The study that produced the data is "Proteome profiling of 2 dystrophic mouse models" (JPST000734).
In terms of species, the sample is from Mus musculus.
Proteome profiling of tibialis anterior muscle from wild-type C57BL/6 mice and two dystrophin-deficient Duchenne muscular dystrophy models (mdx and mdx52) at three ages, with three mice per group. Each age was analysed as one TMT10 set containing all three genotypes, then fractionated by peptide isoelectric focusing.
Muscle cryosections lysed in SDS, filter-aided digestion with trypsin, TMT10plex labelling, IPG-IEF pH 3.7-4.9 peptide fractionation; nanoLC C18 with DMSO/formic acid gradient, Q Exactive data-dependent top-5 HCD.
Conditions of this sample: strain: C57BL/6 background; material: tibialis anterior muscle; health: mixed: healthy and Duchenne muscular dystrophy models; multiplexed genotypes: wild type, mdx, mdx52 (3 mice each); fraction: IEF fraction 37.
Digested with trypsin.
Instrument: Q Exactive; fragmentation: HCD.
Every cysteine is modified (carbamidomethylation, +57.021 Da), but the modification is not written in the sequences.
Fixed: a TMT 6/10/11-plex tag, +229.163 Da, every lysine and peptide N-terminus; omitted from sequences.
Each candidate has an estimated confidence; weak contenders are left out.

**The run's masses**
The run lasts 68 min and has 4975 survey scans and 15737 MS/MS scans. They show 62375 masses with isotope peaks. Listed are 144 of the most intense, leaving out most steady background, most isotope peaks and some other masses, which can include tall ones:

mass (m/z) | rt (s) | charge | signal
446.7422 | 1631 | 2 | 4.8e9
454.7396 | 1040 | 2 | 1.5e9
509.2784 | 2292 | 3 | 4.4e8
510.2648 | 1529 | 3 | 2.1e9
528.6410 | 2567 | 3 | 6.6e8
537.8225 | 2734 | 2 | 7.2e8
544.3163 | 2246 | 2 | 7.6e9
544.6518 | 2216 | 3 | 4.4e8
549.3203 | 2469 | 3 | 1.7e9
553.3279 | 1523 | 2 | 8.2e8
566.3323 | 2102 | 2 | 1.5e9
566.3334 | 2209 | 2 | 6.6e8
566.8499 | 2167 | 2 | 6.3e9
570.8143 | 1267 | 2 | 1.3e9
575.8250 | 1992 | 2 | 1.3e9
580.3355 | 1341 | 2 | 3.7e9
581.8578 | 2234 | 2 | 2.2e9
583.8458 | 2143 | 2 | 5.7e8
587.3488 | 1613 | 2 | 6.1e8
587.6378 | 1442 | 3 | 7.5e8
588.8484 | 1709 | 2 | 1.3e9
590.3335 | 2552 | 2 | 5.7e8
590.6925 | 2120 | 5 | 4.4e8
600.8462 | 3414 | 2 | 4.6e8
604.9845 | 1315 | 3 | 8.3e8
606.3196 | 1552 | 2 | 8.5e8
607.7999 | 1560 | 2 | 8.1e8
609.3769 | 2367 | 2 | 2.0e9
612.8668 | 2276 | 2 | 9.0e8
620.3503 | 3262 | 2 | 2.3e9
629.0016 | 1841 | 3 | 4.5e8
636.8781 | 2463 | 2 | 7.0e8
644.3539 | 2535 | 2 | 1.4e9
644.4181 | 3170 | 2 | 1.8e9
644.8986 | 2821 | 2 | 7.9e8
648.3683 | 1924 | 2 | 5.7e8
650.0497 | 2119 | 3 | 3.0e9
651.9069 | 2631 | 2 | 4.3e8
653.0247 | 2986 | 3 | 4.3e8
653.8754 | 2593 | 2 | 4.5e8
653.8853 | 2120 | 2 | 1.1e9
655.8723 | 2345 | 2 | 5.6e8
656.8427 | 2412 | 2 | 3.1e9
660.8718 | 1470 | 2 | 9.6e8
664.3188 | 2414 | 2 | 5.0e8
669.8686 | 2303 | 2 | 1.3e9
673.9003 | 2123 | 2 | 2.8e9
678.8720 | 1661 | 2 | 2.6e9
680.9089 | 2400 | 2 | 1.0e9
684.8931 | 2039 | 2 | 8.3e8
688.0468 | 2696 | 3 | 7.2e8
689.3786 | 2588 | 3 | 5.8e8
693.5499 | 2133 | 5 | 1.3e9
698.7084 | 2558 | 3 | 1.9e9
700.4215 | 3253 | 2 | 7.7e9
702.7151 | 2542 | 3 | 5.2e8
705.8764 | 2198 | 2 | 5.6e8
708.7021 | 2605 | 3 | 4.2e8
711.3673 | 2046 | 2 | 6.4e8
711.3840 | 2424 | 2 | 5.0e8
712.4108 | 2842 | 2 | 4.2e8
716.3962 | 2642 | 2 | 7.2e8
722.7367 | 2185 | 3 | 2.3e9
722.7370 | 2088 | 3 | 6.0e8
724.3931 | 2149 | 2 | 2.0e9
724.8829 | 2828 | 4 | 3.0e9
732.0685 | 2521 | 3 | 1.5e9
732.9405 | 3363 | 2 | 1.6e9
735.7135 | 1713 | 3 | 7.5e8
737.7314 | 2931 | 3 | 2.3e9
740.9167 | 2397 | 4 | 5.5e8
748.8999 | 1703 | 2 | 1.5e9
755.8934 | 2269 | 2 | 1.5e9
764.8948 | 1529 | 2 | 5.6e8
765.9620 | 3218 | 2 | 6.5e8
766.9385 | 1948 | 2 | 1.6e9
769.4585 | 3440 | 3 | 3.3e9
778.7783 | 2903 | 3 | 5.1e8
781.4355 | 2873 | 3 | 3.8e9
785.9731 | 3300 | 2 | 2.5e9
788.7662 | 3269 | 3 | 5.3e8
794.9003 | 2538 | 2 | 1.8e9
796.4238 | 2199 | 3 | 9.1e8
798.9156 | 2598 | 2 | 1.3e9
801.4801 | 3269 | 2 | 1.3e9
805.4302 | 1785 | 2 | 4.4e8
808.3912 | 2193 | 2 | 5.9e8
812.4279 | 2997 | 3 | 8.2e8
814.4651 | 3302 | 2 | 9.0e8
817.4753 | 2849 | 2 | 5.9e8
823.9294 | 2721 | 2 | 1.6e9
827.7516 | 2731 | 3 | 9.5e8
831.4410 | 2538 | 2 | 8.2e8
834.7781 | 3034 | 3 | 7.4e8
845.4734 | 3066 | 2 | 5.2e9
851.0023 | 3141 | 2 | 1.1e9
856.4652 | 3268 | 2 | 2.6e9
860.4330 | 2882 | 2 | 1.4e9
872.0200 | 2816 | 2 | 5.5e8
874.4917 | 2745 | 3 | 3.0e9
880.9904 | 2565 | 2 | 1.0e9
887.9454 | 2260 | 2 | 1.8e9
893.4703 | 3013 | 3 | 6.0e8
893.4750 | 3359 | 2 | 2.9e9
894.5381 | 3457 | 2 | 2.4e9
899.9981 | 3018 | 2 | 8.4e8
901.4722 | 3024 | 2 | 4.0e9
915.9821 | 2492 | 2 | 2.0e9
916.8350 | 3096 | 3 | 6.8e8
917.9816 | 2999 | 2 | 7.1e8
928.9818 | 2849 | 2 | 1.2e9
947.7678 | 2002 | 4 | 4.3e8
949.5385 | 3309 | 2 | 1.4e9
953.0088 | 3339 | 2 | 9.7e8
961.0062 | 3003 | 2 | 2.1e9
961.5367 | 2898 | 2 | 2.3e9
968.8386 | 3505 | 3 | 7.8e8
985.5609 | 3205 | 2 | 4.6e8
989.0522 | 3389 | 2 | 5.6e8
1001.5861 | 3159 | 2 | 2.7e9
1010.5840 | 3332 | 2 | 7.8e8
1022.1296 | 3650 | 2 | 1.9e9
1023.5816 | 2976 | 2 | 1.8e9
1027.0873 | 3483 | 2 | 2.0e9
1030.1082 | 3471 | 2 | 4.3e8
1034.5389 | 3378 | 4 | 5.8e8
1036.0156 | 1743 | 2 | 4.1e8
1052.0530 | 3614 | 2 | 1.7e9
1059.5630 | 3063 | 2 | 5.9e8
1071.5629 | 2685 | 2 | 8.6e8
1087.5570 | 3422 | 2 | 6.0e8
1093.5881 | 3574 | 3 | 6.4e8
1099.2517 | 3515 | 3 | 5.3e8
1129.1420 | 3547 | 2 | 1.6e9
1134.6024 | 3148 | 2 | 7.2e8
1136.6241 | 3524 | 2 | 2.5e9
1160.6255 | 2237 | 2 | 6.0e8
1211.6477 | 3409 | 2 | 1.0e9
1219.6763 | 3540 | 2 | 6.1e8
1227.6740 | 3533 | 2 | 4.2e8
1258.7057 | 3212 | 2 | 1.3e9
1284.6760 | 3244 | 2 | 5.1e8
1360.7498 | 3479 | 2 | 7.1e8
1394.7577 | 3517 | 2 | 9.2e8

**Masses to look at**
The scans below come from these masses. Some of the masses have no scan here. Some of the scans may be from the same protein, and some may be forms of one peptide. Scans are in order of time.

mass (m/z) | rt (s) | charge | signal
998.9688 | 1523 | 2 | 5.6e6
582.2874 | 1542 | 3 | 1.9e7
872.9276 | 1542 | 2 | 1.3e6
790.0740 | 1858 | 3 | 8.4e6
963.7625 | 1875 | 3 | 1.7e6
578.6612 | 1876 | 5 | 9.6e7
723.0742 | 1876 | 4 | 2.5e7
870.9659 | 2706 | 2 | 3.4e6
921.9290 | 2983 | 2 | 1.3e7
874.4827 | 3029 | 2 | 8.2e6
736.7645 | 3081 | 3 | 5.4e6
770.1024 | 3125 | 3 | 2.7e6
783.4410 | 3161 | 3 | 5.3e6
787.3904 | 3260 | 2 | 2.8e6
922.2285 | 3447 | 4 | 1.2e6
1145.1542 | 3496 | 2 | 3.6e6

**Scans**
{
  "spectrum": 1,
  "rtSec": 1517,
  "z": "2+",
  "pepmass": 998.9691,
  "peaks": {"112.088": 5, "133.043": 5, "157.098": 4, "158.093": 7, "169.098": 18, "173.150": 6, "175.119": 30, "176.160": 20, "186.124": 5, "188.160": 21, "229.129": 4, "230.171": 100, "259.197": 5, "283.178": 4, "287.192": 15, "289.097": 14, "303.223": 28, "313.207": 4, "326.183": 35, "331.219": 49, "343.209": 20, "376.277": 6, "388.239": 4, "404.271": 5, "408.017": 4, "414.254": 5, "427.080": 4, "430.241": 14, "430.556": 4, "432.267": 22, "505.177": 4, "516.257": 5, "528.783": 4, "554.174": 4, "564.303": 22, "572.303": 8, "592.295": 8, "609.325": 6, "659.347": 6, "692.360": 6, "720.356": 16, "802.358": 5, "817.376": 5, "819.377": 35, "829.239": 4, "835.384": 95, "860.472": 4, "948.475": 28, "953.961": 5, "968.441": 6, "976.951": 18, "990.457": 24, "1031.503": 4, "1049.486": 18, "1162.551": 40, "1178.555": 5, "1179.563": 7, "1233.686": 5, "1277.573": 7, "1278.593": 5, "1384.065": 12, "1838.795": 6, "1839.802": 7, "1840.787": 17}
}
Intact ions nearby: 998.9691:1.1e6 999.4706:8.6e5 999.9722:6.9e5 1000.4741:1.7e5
Leading candidate: TTCQDITECQTSPAR
Estimated confidence: 99%
Other possibilities: none close
Marked peaks: 175.119 = y1, 343.209 = y3, 430.241 = y4, 659.347 = y6, 819.377 = y7, 1162.551 = y10, 1277.573 = y11, 331.219 = b1, 432.267 = b2, 592.295 = b3, 720.356 = b4, 835.384 = b5, 948.475 = b6, 1178.555 = b8, 158.093 = y1-NH3, 229.129 = y2-NH3, 326.183 = y3-NH3, 802.358 = y7-NH3, 414.254 = b2-H2O, 817.376 = b5-H2O, 1031.503 = b7-H2O, 303.223 = a1, 404.271 = a2, 564.303 = a3, 692.360 = a4, 990.457 = p-NH3²⁺, 169.098 = internal-PA, 289.097 = internal-CQ, 112.088 = R-NH3 immonium, 133.043 = C(cam) immonium, 230.171 = cleaved tag, 1179.563 = b8 iso1

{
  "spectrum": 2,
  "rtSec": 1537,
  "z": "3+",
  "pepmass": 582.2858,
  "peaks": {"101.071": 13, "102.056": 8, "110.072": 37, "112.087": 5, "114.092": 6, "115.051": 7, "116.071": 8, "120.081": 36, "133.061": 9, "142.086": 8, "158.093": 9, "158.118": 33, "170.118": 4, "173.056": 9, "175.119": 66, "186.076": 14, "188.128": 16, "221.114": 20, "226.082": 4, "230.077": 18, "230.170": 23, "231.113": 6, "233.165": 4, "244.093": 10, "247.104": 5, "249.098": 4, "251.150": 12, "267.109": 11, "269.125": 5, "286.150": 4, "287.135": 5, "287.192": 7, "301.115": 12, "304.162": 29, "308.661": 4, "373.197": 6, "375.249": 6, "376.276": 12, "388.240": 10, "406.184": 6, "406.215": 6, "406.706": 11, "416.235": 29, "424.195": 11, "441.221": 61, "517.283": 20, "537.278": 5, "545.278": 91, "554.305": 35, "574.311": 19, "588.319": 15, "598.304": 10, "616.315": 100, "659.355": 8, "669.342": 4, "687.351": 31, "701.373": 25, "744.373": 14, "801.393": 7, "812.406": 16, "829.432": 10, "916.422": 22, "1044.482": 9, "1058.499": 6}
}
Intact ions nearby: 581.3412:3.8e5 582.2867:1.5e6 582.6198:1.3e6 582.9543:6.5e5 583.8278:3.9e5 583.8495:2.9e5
Leading candidate: GEEAAGGDQFIHER
Estimated confidence: 99%
Other possibilities: none close
Marked peaks: 175.119 = y1, 304.162 = y2, 441.221 = y3, 221.114 = y3²⁺, 554.305 = y4, 701.373 = y5, 829.432 = y6, 1058.499 = y9, 287.192 = b1, 416.235 = b2, 545.278 = b3, 616.315 = b4, 687.351 = b5, 744.373 = b6, 801.393 = b7, 916.422 = b8, 1044.482 = b9, 158.093 = y1-NH3, 286.150 = y2-H2O, 287.135 = y2-NH3, 424.195 = y3-NH3, 537.278 = y4-NH3, 812.406 = y6-NH3, 406.215 = y6-H2O²⁺, 406.706 = y6-NH3²⁺, 598.304 = b4-H2O, 669.342 = b5-H2O, 388.240 = a2, 517.283 = a3, 588.319 = a4, 659.355 = a5, 115.051 = internal-GG, 173.056 = internal-GD, 230.077 = internal-GGD, 244.093 = internal-DQ, 249.098 = internal-HE-H2O, 251.150 = internal-IH, 267.109 = internal-HE, 301.115 = internal-GDQ, 101.071 = Q immonium, 102.056 = E immonium, 110.072 = H immonium, 112.087 = R-NH3 immonium, 120.081 = F immonium, 230.170 = cleaved tag

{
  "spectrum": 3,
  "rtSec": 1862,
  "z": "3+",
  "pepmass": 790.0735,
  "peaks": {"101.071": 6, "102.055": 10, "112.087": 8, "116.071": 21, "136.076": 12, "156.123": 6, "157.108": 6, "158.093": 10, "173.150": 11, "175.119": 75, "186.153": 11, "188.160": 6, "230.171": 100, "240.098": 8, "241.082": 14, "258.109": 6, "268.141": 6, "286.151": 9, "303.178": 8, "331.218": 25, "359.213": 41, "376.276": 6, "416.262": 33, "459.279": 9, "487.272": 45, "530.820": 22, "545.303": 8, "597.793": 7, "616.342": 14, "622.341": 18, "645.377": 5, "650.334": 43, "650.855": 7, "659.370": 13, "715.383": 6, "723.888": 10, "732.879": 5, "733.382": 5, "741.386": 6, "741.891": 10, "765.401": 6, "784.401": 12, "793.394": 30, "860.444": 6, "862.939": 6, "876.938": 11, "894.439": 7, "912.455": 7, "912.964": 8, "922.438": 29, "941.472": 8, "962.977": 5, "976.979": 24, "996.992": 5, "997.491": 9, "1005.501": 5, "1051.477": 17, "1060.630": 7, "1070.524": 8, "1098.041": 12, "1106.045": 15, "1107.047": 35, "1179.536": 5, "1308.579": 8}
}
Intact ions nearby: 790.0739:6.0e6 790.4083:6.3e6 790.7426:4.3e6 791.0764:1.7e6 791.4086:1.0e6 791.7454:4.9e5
Leading candidate: EQYE(me)EEQESKAELQR
Estimated confidence: 90%
Other possibilities: none close
Marked peaks: 175.119 = y1, 303.178 = y2, 416.262 = y3, 545.303 = y4, 616.342 = y5, 1060.630 = y7, 530.820 = y7²⁺, 659.370 = y9²⁺, 723.888 = y10²⁺, 941.472 = y13²⁺, 1005.501 = y14²⁺, 359.213 = b1, 487.272 = b2, 650.334 = b3, 793.394 = b4, 922.438 = b5, 1051.477 = b6, 1179.536 = b7, 1308.579 = b8, 876.938 = b10²⁺, 912.455 = b11²⁺, 976.979 = b12²⁺, 157.108 = y1-H2O, 158.093 = y1-NH3, 286.151 = y2-NH3, 650.855 = y9-NH3²⁺, 715.383 = y10-NH3²⁺, 996.992 = y14-NH3²⁺, 331.218 = a1, 459.279 = a2, 622.341 = a3, 765.401 = a4, 894.439 = a5, 784.401 = p-NH3³⁺, 240.098 = internal-EQ-H2O, 258.109 = internal-EQ, 645.377 = internal-ESKA, 101.071 = Q immonium, 102.055 = E immonium, 112.087 = R-NH3 immonium, 136.076 = Y immonium, 230.171 = cleaved tag, 912.964 = b11²⁺ iso1, 997.491 = y14-NH3²⁺ iso1

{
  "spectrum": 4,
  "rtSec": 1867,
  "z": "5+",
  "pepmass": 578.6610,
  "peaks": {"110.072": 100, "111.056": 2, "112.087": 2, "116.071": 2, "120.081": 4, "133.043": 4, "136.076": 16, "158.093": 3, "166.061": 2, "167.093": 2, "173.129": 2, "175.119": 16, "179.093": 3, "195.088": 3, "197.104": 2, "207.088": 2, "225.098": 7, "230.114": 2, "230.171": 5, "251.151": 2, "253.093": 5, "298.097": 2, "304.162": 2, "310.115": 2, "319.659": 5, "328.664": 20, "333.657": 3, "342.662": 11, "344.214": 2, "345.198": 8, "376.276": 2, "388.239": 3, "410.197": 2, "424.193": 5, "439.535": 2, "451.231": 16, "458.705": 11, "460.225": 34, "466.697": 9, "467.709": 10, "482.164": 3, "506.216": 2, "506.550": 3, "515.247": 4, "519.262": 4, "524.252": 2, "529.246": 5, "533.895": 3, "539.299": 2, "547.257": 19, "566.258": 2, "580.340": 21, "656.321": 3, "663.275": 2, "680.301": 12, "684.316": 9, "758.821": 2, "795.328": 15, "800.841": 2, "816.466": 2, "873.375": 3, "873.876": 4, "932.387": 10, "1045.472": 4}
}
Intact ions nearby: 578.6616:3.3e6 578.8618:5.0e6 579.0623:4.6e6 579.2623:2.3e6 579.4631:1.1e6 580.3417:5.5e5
Leading candidate: DDSHYSLCHGDTAGVIHDNDFER
Estimated confidence: 99%
Other possibilities: none close
Marked peaks: 175.119 = y1, 304.162 = y2, 451.231 = y3, 566.258 = y4, 680.301 = y5, 795.328 = y6, 932.387 = y7, 466.697 = y7²⁺, 1045.472 = y8, 345.198 = b1, 460.225 = b2, 547.257 = b3, 684.316 = b4, 342.662 = b4²⁺, 424.193 = b5²⁺, 467.709 = b6²⁺, 524.252 = b7²⁺, 758.821 = b11²⁺, 506.216 = b11³⁺, 873.375 = b14²⁺, 158.093 = y1-NH3, 663.275 = y5-NH3, 529.246 = b3-H2O, 333.657 = b4-H2O²⁺, 458.705 = b6-H2O²⁺, 515.247 = b7-H2O²⁺, 519.262 = a3, 656.321 = a4, 167.093 = internal-HG-CO, 195.088 = internal-HG, 197.104 = internal-SH-CO, 207.088 = internal-SH-H2O, 225.098 = internal-SH, 230.114 = internal-TAG, 251.151 = internal-IH, 253.093 = internal-HD, 298.097 = internal-CH, 310.115 = internal-HGD, 482.164 = internal-HDND, 110.072 = H immonium, 112.087 = R-NH3 immonium, 120.081 = F immonium, 133.043 = C(cam) immonium, 136.076 = Y immonium, 230.171 = cleaved tag, 506.550 = b11³⁺ iso1, 873.876 = b14²⁺ iso1

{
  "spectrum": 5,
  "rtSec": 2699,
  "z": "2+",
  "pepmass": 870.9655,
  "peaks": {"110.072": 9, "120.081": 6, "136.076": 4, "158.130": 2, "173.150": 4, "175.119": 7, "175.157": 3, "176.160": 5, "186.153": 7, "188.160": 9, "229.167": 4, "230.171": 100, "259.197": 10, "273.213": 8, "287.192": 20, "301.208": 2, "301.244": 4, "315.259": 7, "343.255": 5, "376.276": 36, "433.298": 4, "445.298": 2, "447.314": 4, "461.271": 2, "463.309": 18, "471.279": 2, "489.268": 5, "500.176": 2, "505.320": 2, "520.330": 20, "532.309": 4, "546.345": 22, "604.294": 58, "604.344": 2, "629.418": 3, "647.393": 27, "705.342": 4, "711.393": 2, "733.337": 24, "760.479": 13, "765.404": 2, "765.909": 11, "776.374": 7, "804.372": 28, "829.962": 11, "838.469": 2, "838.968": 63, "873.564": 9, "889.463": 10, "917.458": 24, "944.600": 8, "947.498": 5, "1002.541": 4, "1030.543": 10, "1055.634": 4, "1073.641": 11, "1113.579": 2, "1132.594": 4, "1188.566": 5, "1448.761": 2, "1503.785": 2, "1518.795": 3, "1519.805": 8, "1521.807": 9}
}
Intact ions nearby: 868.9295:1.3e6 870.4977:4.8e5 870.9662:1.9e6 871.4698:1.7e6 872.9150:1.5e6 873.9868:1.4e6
Leading candidate: unknown

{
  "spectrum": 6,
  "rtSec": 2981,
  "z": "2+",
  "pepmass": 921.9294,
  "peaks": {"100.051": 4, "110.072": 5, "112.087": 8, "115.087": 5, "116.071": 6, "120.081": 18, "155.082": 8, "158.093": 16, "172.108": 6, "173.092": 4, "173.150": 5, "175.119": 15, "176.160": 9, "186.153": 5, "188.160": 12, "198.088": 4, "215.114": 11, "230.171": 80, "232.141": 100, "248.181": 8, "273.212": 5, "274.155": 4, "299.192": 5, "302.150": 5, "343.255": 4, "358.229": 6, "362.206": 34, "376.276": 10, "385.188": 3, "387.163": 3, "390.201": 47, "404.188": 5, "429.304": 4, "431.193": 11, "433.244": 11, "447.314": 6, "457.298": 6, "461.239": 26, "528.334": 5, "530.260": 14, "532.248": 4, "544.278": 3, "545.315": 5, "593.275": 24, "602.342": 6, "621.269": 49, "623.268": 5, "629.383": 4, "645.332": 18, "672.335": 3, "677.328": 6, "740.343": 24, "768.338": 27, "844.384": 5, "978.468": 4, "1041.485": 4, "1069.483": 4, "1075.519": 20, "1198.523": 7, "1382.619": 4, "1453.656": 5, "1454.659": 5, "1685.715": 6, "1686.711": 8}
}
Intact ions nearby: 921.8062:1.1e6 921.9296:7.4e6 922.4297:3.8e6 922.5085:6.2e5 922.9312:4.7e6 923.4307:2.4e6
Leading candidate: CACFPGFELQGDGR
Estimated confidence: 99%
Other possibilities: none close
Marked peaks: 175.119 = y1, 232.141 = y2, 404.188 = y4, 532.248 = y5, 645.332 = y6, 978.468 = y9, 1075.519 = y10, 1382.619 = y12, 1453.656 = y13, 390.201 = b1, 461.239 = b2, 621.269 = b3, 768.338 = b4, 1069.483 = b7, 1198.523 = b8, 158.093 = y1-NH3, 215.114 = y2-NH3, 387.163 = y4-NH3, 362.206 = a1, 433.244 = a2, 593.275 = a3, 740.343 = a4, 1041.485 = a7, 155.082 = internal-PG, 302.150 = internal-FPG, 431.193 = internal-PGFE, 544.278 = internal-PGFEL, 672.335 = internal-PGFELQ, 112.087 = R-NH3 immonium, 120.081 = F immonium, 230.171 = cleaved tag, 1454.659 = y13 iso1

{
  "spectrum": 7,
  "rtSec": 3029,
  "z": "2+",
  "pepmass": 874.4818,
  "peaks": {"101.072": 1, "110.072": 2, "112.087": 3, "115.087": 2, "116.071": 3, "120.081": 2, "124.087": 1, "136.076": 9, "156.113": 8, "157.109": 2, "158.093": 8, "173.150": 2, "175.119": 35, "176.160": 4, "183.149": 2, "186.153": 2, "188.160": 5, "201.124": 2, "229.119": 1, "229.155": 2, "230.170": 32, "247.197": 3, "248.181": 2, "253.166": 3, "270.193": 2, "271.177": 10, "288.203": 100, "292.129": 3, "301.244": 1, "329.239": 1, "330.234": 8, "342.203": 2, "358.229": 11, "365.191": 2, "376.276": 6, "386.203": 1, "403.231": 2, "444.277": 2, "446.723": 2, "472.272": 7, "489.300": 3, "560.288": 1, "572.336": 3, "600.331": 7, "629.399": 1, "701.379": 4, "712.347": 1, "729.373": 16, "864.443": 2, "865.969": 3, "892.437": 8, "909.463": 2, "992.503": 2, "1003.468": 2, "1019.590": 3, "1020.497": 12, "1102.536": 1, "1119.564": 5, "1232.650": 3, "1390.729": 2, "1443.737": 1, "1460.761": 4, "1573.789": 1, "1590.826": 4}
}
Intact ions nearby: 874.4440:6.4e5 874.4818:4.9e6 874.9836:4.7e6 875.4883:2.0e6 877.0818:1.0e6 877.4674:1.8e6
Leading candidate: QNQEYQVLLDIR
Estimated confidence: 99%
Other possibilities: none close
Marked peaks: 175.119 = y1, 288.203 = y2, 403.231 = y3, 629.399 = y5, 1019.590 = y8, 1390.729 = y11, 358.229 = b1, 472.272 = b2, 600.331 = b3, 729.373 = b4, 892.437 = b5, 1020.497 = b6, 1119.564 = b7, 1232.650 = b8, 1460.761 = b10, 157.109 = y1-H2O, 158.093 = y1-NH3, 270.193 = y2-H2O, 271.177 = y2-NH3, 386.203 = y3-NH3, 712.347 = b4-NH3, 1003.468 = b6-NH3, 1102.536 = b7-NH3, 1443.737 = b10-NH3, 330.234 = a1, 444.277 = a2, 572.336 = a3, 701.379 = a4, 864.443 = a5, 992.503 = a6, 865.969 = p-NH3²⁺, 201.124 = internal-LD-CO, 229.119 = internal-LD, 292.129 = internal-YQ, 342.203 = internal-LLD, 101.072 = Q immonium, 112.087 = R-NH3 immonium, 136.076 = Y immonium, 230.170 = cleaved tag

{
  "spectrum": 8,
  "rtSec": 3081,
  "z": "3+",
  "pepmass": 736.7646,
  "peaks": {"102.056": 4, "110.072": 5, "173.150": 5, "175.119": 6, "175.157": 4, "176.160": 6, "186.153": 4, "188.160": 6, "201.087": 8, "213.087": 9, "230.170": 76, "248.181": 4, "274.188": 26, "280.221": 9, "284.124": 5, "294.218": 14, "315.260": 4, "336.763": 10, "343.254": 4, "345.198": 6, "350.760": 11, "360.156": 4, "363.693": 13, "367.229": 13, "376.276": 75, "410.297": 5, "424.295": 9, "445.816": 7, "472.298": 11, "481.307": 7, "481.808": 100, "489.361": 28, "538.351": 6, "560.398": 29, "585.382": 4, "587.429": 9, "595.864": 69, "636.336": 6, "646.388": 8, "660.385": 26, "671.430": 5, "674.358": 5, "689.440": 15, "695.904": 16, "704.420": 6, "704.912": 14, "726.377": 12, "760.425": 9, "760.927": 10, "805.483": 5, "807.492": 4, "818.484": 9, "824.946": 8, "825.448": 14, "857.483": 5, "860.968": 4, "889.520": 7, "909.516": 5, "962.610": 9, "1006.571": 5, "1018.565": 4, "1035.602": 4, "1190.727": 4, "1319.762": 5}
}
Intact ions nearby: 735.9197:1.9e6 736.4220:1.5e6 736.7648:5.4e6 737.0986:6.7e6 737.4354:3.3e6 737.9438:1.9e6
Leading candidate: KIFDIDEAEEAIK
Estimated confidence: 99%
Other possibilities: none close
Marked peaks: 376.276 = y1, 489.361 = y2, 560.398 = y3, 689.440 = y4, 818.484 = y5, 889.520 = y6, 1018.565 = y7, 587.429 = b1, 294.218 = b1²⁺, 350.760 = b2²⁺, 424.295 = b3²⁺, 962.610 = b4, 481.808 = b4²⁺, 538.351 = b5²⁺, 1190.727 = b6, 595.864 = b6²⁺, 1319.762 = b7, 660.385 = b7²⁺, 695.904 = b8²⁺, 760.425 = b9²⁺, 824.946 = b10²⁺, 671.430 = y4-H2O, 201.087 = internal-EA, 102.056 = E immonium, 230.170 = cleaved tag, 760.927 = b9²⁺ iso1, 825.448 = b10²⁺ iso1

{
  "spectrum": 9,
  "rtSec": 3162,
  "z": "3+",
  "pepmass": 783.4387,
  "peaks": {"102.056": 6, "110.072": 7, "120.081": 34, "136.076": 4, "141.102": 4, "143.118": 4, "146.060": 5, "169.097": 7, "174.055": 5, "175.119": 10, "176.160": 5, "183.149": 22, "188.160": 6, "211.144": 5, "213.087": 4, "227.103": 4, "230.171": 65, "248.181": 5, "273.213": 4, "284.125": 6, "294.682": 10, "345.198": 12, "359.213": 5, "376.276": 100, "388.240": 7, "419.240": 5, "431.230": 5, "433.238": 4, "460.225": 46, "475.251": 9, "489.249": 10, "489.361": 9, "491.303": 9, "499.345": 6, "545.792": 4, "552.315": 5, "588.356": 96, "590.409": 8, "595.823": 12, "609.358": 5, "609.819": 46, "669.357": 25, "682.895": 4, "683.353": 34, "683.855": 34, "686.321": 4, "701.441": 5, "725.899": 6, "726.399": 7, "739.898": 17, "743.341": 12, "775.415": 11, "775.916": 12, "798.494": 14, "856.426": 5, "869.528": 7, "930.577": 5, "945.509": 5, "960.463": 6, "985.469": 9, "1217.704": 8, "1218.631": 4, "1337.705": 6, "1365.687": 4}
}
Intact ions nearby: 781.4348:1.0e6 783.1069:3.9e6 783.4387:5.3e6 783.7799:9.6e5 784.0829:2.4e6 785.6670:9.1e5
Leading candidate: EGFREEIQFIAPIPDK with an M+1 precursor
Estimated confidence: 90%
Other possibilities: none close
Marked peaks: 376.276 = y1, 491.303 = y2, 588.356 = y3, 294.682 = y3²⁺, 701.441 = y4, 798.494 = y5, 869.528 = y6, 359.213 = b1, 489.249 = b6²⁺, 545.792 = b7²⁺, 1218.631 = b8, 609.819 = b8²⁺, 683.353 = b9²⁺, 739.898 = b10²⁺, 775.415 = b11²⁺, 960.463 = b6-NH3, 388.240 = a2, 141.102 = internal-AP-CO, 169.097 = internal-AP, 183.149 = internal-PI-CO, 211.144 = internal-PI, 213.087 = internal-PD, 102.056 = E immonium, 120.081 = F immonium, 230.171 = cleaved tag, 683.855 = b9²⁺ iso1, 775.916 = b11²⁺ iso1

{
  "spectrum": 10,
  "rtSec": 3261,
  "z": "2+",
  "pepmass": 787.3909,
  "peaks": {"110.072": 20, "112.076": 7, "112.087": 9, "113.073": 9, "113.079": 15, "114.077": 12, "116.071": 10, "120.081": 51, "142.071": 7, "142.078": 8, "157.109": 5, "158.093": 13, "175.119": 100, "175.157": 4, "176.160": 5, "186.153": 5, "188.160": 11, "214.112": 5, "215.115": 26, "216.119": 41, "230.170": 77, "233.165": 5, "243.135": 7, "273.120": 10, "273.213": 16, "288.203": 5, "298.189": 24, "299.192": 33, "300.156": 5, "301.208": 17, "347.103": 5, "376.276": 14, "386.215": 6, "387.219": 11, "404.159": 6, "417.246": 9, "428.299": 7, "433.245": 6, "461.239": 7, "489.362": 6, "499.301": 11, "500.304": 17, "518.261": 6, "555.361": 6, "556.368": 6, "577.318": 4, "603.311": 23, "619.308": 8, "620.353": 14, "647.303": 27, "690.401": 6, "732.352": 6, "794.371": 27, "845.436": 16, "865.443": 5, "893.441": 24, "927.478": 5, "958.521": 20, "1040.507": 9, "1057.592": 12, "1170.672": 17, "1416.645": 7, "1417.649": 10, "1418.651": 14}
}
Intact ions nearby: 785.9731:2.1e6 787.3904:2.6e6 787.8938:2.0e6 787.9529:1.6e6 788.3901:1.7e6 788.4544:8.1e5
Leading candidate: ACGEFVFLMDR
Estimated confidence: 99%
Other possibilities: none close
Marked peaks: 175.119 = y1, 927.478 = y7, 301.208 = b1, 461.239 = b2, 518.261 = b3, 647.303 = b4, 794.371 = b5, 893.441 = b6, 1040.507 = b7, 157.109 = y1-H2O, 158.093 = y1-NH3, 273.120 = y2-NH3, 404.159 = y3-NH3, 273.213 = a1, 433.245 = a2, 619.308 = a4, 865.443 = a6, 347.103 = internal-CGE, 112.087 = R-NH3 immonium, 120.081 = F immonium, 230.170 = cleaved tag

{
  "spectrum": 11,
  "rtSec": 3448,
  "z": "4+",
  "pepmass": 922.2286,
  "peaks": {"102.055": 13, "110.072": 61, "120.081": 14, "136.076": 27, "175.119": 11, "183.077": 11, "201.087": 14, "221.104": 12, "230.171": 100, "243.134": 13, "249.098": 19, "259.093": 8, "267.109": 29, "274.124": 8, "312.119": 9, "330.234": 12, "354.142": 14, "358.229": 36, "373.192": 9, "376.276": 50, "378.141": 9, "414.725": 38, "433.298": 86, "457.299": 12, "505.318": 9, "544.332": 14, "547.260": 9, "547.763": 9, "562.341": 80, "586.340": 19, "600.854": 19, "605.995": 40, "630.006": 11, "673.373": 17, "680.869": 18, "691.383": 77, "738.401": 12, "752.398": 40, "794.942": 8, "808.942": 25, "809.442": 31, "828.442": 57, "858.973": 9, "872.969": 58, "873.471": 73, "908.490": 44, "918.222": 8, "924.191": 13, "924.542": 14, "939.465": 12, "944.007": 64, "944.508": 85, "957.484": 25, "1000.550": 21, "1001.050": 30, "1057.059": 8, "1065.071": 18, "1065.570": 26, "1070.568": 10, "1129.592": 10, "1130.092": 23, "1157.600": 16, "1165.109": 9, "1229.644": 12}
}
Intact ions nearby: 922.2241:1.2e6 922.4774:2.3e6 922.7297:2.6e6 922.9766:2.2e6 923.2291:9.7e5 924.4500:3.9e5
Leading candidate: QVEQEKCE(me)LQAALEEAEASLEHEEGK
Estimated confidence: 45%
Other possibilities: QVEQEKCE(me)IQAALEEAEASLEHEEGK [45%]
Leucine and isoleucine cannot be told apart here.
Marked peaks for the leading candidate: 376.276 = y1, 433.298 = y2, 562.341 = y3, 691.383 = y4, 828.442 = y5, 414.725 = y5²⁺, 957.484 = y6, 1070.568 = y7, 1157.600 = y8, 358.229 = b1, 457.299 = b2, 586.340 = b3, 600.854 = b6²⁺, 680.869 = b7²⁺, 752.398 = b8²⁺, 808.942 = b9²⁺, 872.969 = b10²⁺, 908.490 = b11²⁺, 944.007 = b12²⁺, 1000.550 = b13²⁺, 1065.071 = b14²⁺, 1129.592 = b15²⁺, 1165.109 = b16²⁺, 544.332 = y3-H2O, 673.373 = y4-H2O, 330.234 = a1, 183.077 = internal-EA-H2O, 201.087 = internal-EA, 243.134 = internal-LE, 249.098 = internal-EH-H2O, 259.093 = internal-EE, 267.109 = internal-EH, 102.055 = E immonium, 110.072 = H immonium, 230.171 = cleaved tag, 809.442 = b9²⁺ iso1, 873.471 = b10²⁺ iso1, 944.508 = b12²⁺ iso1, 1001.050 = b13²⁺ iso1, 1065.570 = b14²⁺ iso1, 1130.092 = b15²⁺ iso1

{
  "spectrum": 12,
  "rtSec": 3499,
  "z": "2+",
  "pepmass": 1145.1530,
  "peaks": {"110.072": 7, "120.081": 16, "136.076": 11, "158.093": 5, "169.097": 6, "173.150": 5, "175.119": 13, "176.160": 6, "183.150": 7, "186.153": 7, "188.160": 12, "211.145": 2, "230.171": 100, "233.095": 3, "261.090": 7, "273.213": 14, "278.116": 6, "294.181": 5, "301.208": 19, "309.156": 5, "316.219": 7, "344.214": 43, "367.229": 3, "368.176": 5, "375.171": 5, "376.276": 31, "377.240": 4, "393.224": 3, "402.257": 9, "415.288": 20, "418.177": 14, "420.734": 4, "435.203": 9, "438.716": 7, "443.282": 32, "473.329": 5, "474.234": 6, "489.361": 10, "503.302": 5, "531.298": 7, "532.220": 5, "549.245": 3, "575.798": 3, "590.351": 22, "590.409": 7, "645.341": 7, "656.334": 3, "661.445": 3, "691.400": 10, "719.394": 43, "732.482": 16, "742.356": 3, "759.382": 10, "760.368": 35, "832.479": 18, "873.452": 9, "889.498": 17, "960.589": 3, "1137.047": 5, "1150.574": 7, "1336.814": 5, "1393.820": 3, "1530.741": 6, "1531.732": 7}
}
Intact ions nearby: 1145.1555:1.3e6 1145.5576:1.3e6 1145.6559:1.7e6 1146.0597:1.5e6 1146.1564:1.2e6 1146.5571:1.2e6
Leading candidate: NVFELGPPVM(ox)LDAATLK
Estimated confidence: 99%
Other possibilities: none close
Marked peaks: 376.276 = y1, 489.361 = y2, 590.409 = y3, 661.445 = y4, 732.482 = y5, 960.589 = y7, 344.214 = b1, 443.282 = b2, 590.351 = b3, 719.394 = b4, 832.479 = b5, 889.498 = b6, 1336.814 = y11-CH4SO, 1393.820 = y12-CH4SO, 316.219 = a1, 415.288 = a2, 691.400 = a4, 294.181 = internal-PPV, 120.081 = F immonium, 230.171 = cleaved tag

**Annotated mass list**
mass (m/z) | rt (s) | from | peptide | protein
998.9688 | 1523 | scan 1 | TTCQDITECQTSPAR | Fbln2
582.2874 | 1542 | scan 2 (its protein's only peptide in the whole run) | GEEAAGGDQFIHER | Dnph1 (rests on one peptide)
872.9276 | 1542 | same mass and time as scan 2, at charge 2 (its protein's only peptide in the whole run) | GEEAAGGDQFIHER | Dnph1 (rests on one peptide)
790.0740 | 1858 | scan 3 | EQYE(me)EEQESKAELQR | Myh2
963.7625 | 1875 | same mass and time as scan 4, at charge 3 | DDSHYSLCHGDTAGVIHDNDFER | Ppp1r3a
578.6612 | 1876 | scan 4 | DDSHYSLCHGDTAGVIHDNDFER | Ppp1r3a
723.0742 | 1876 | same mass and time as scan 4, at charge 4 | DDSHYSLCHGDTAGVIHDNDFER | Ppp1r3a
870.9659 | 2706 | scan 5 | not assigned | -
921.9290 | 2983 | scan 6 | CACFPGFELQGDGR | Fbln2
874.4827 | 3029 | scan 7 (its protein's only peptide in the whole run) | QNQEYQVLLDIR | Krt33a (or a close relative), a contaminant (rests on one peptide)
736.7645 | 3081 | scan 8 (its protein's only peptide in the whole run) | KIFDIDEAEEAIK | Eif2s2 (rests on one peptide)
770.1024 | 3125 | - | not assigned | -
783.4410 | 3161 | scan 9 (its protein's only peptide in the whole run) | EGFREEIQFIAPIPDK with an M+1 precursor | Synm (rests on one peptide)
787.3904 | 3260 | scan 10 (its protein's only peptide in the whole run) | ACGEFVFLMDR | Vwa5a (rests on one peptide)
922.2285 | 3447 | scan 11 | QVEQEKCE(me)LQAALEEAEASLEHEEGK (I or L uncertain) | Myh2 (or a close relative)
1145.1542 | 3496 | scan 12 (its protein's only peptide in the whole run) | NVFELGPPVM(ox)LDAATLK | Ifrd1 (rests on one peptide)

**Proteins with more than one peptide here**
- Scans 1 and 6: 2 peptides of Fibulin-2 (Fbln2, P37889). These scans cover residues 619-632 and 1108-1122 of its 1221 residues.
- Scans 3 and 11: 2 peptides of Myosin-2 (Myh2, G3UW82). These scans cover residues 1352-1366 and 1539-1564 of its 1942 residues. 1 of the peptides could also come from a close relative.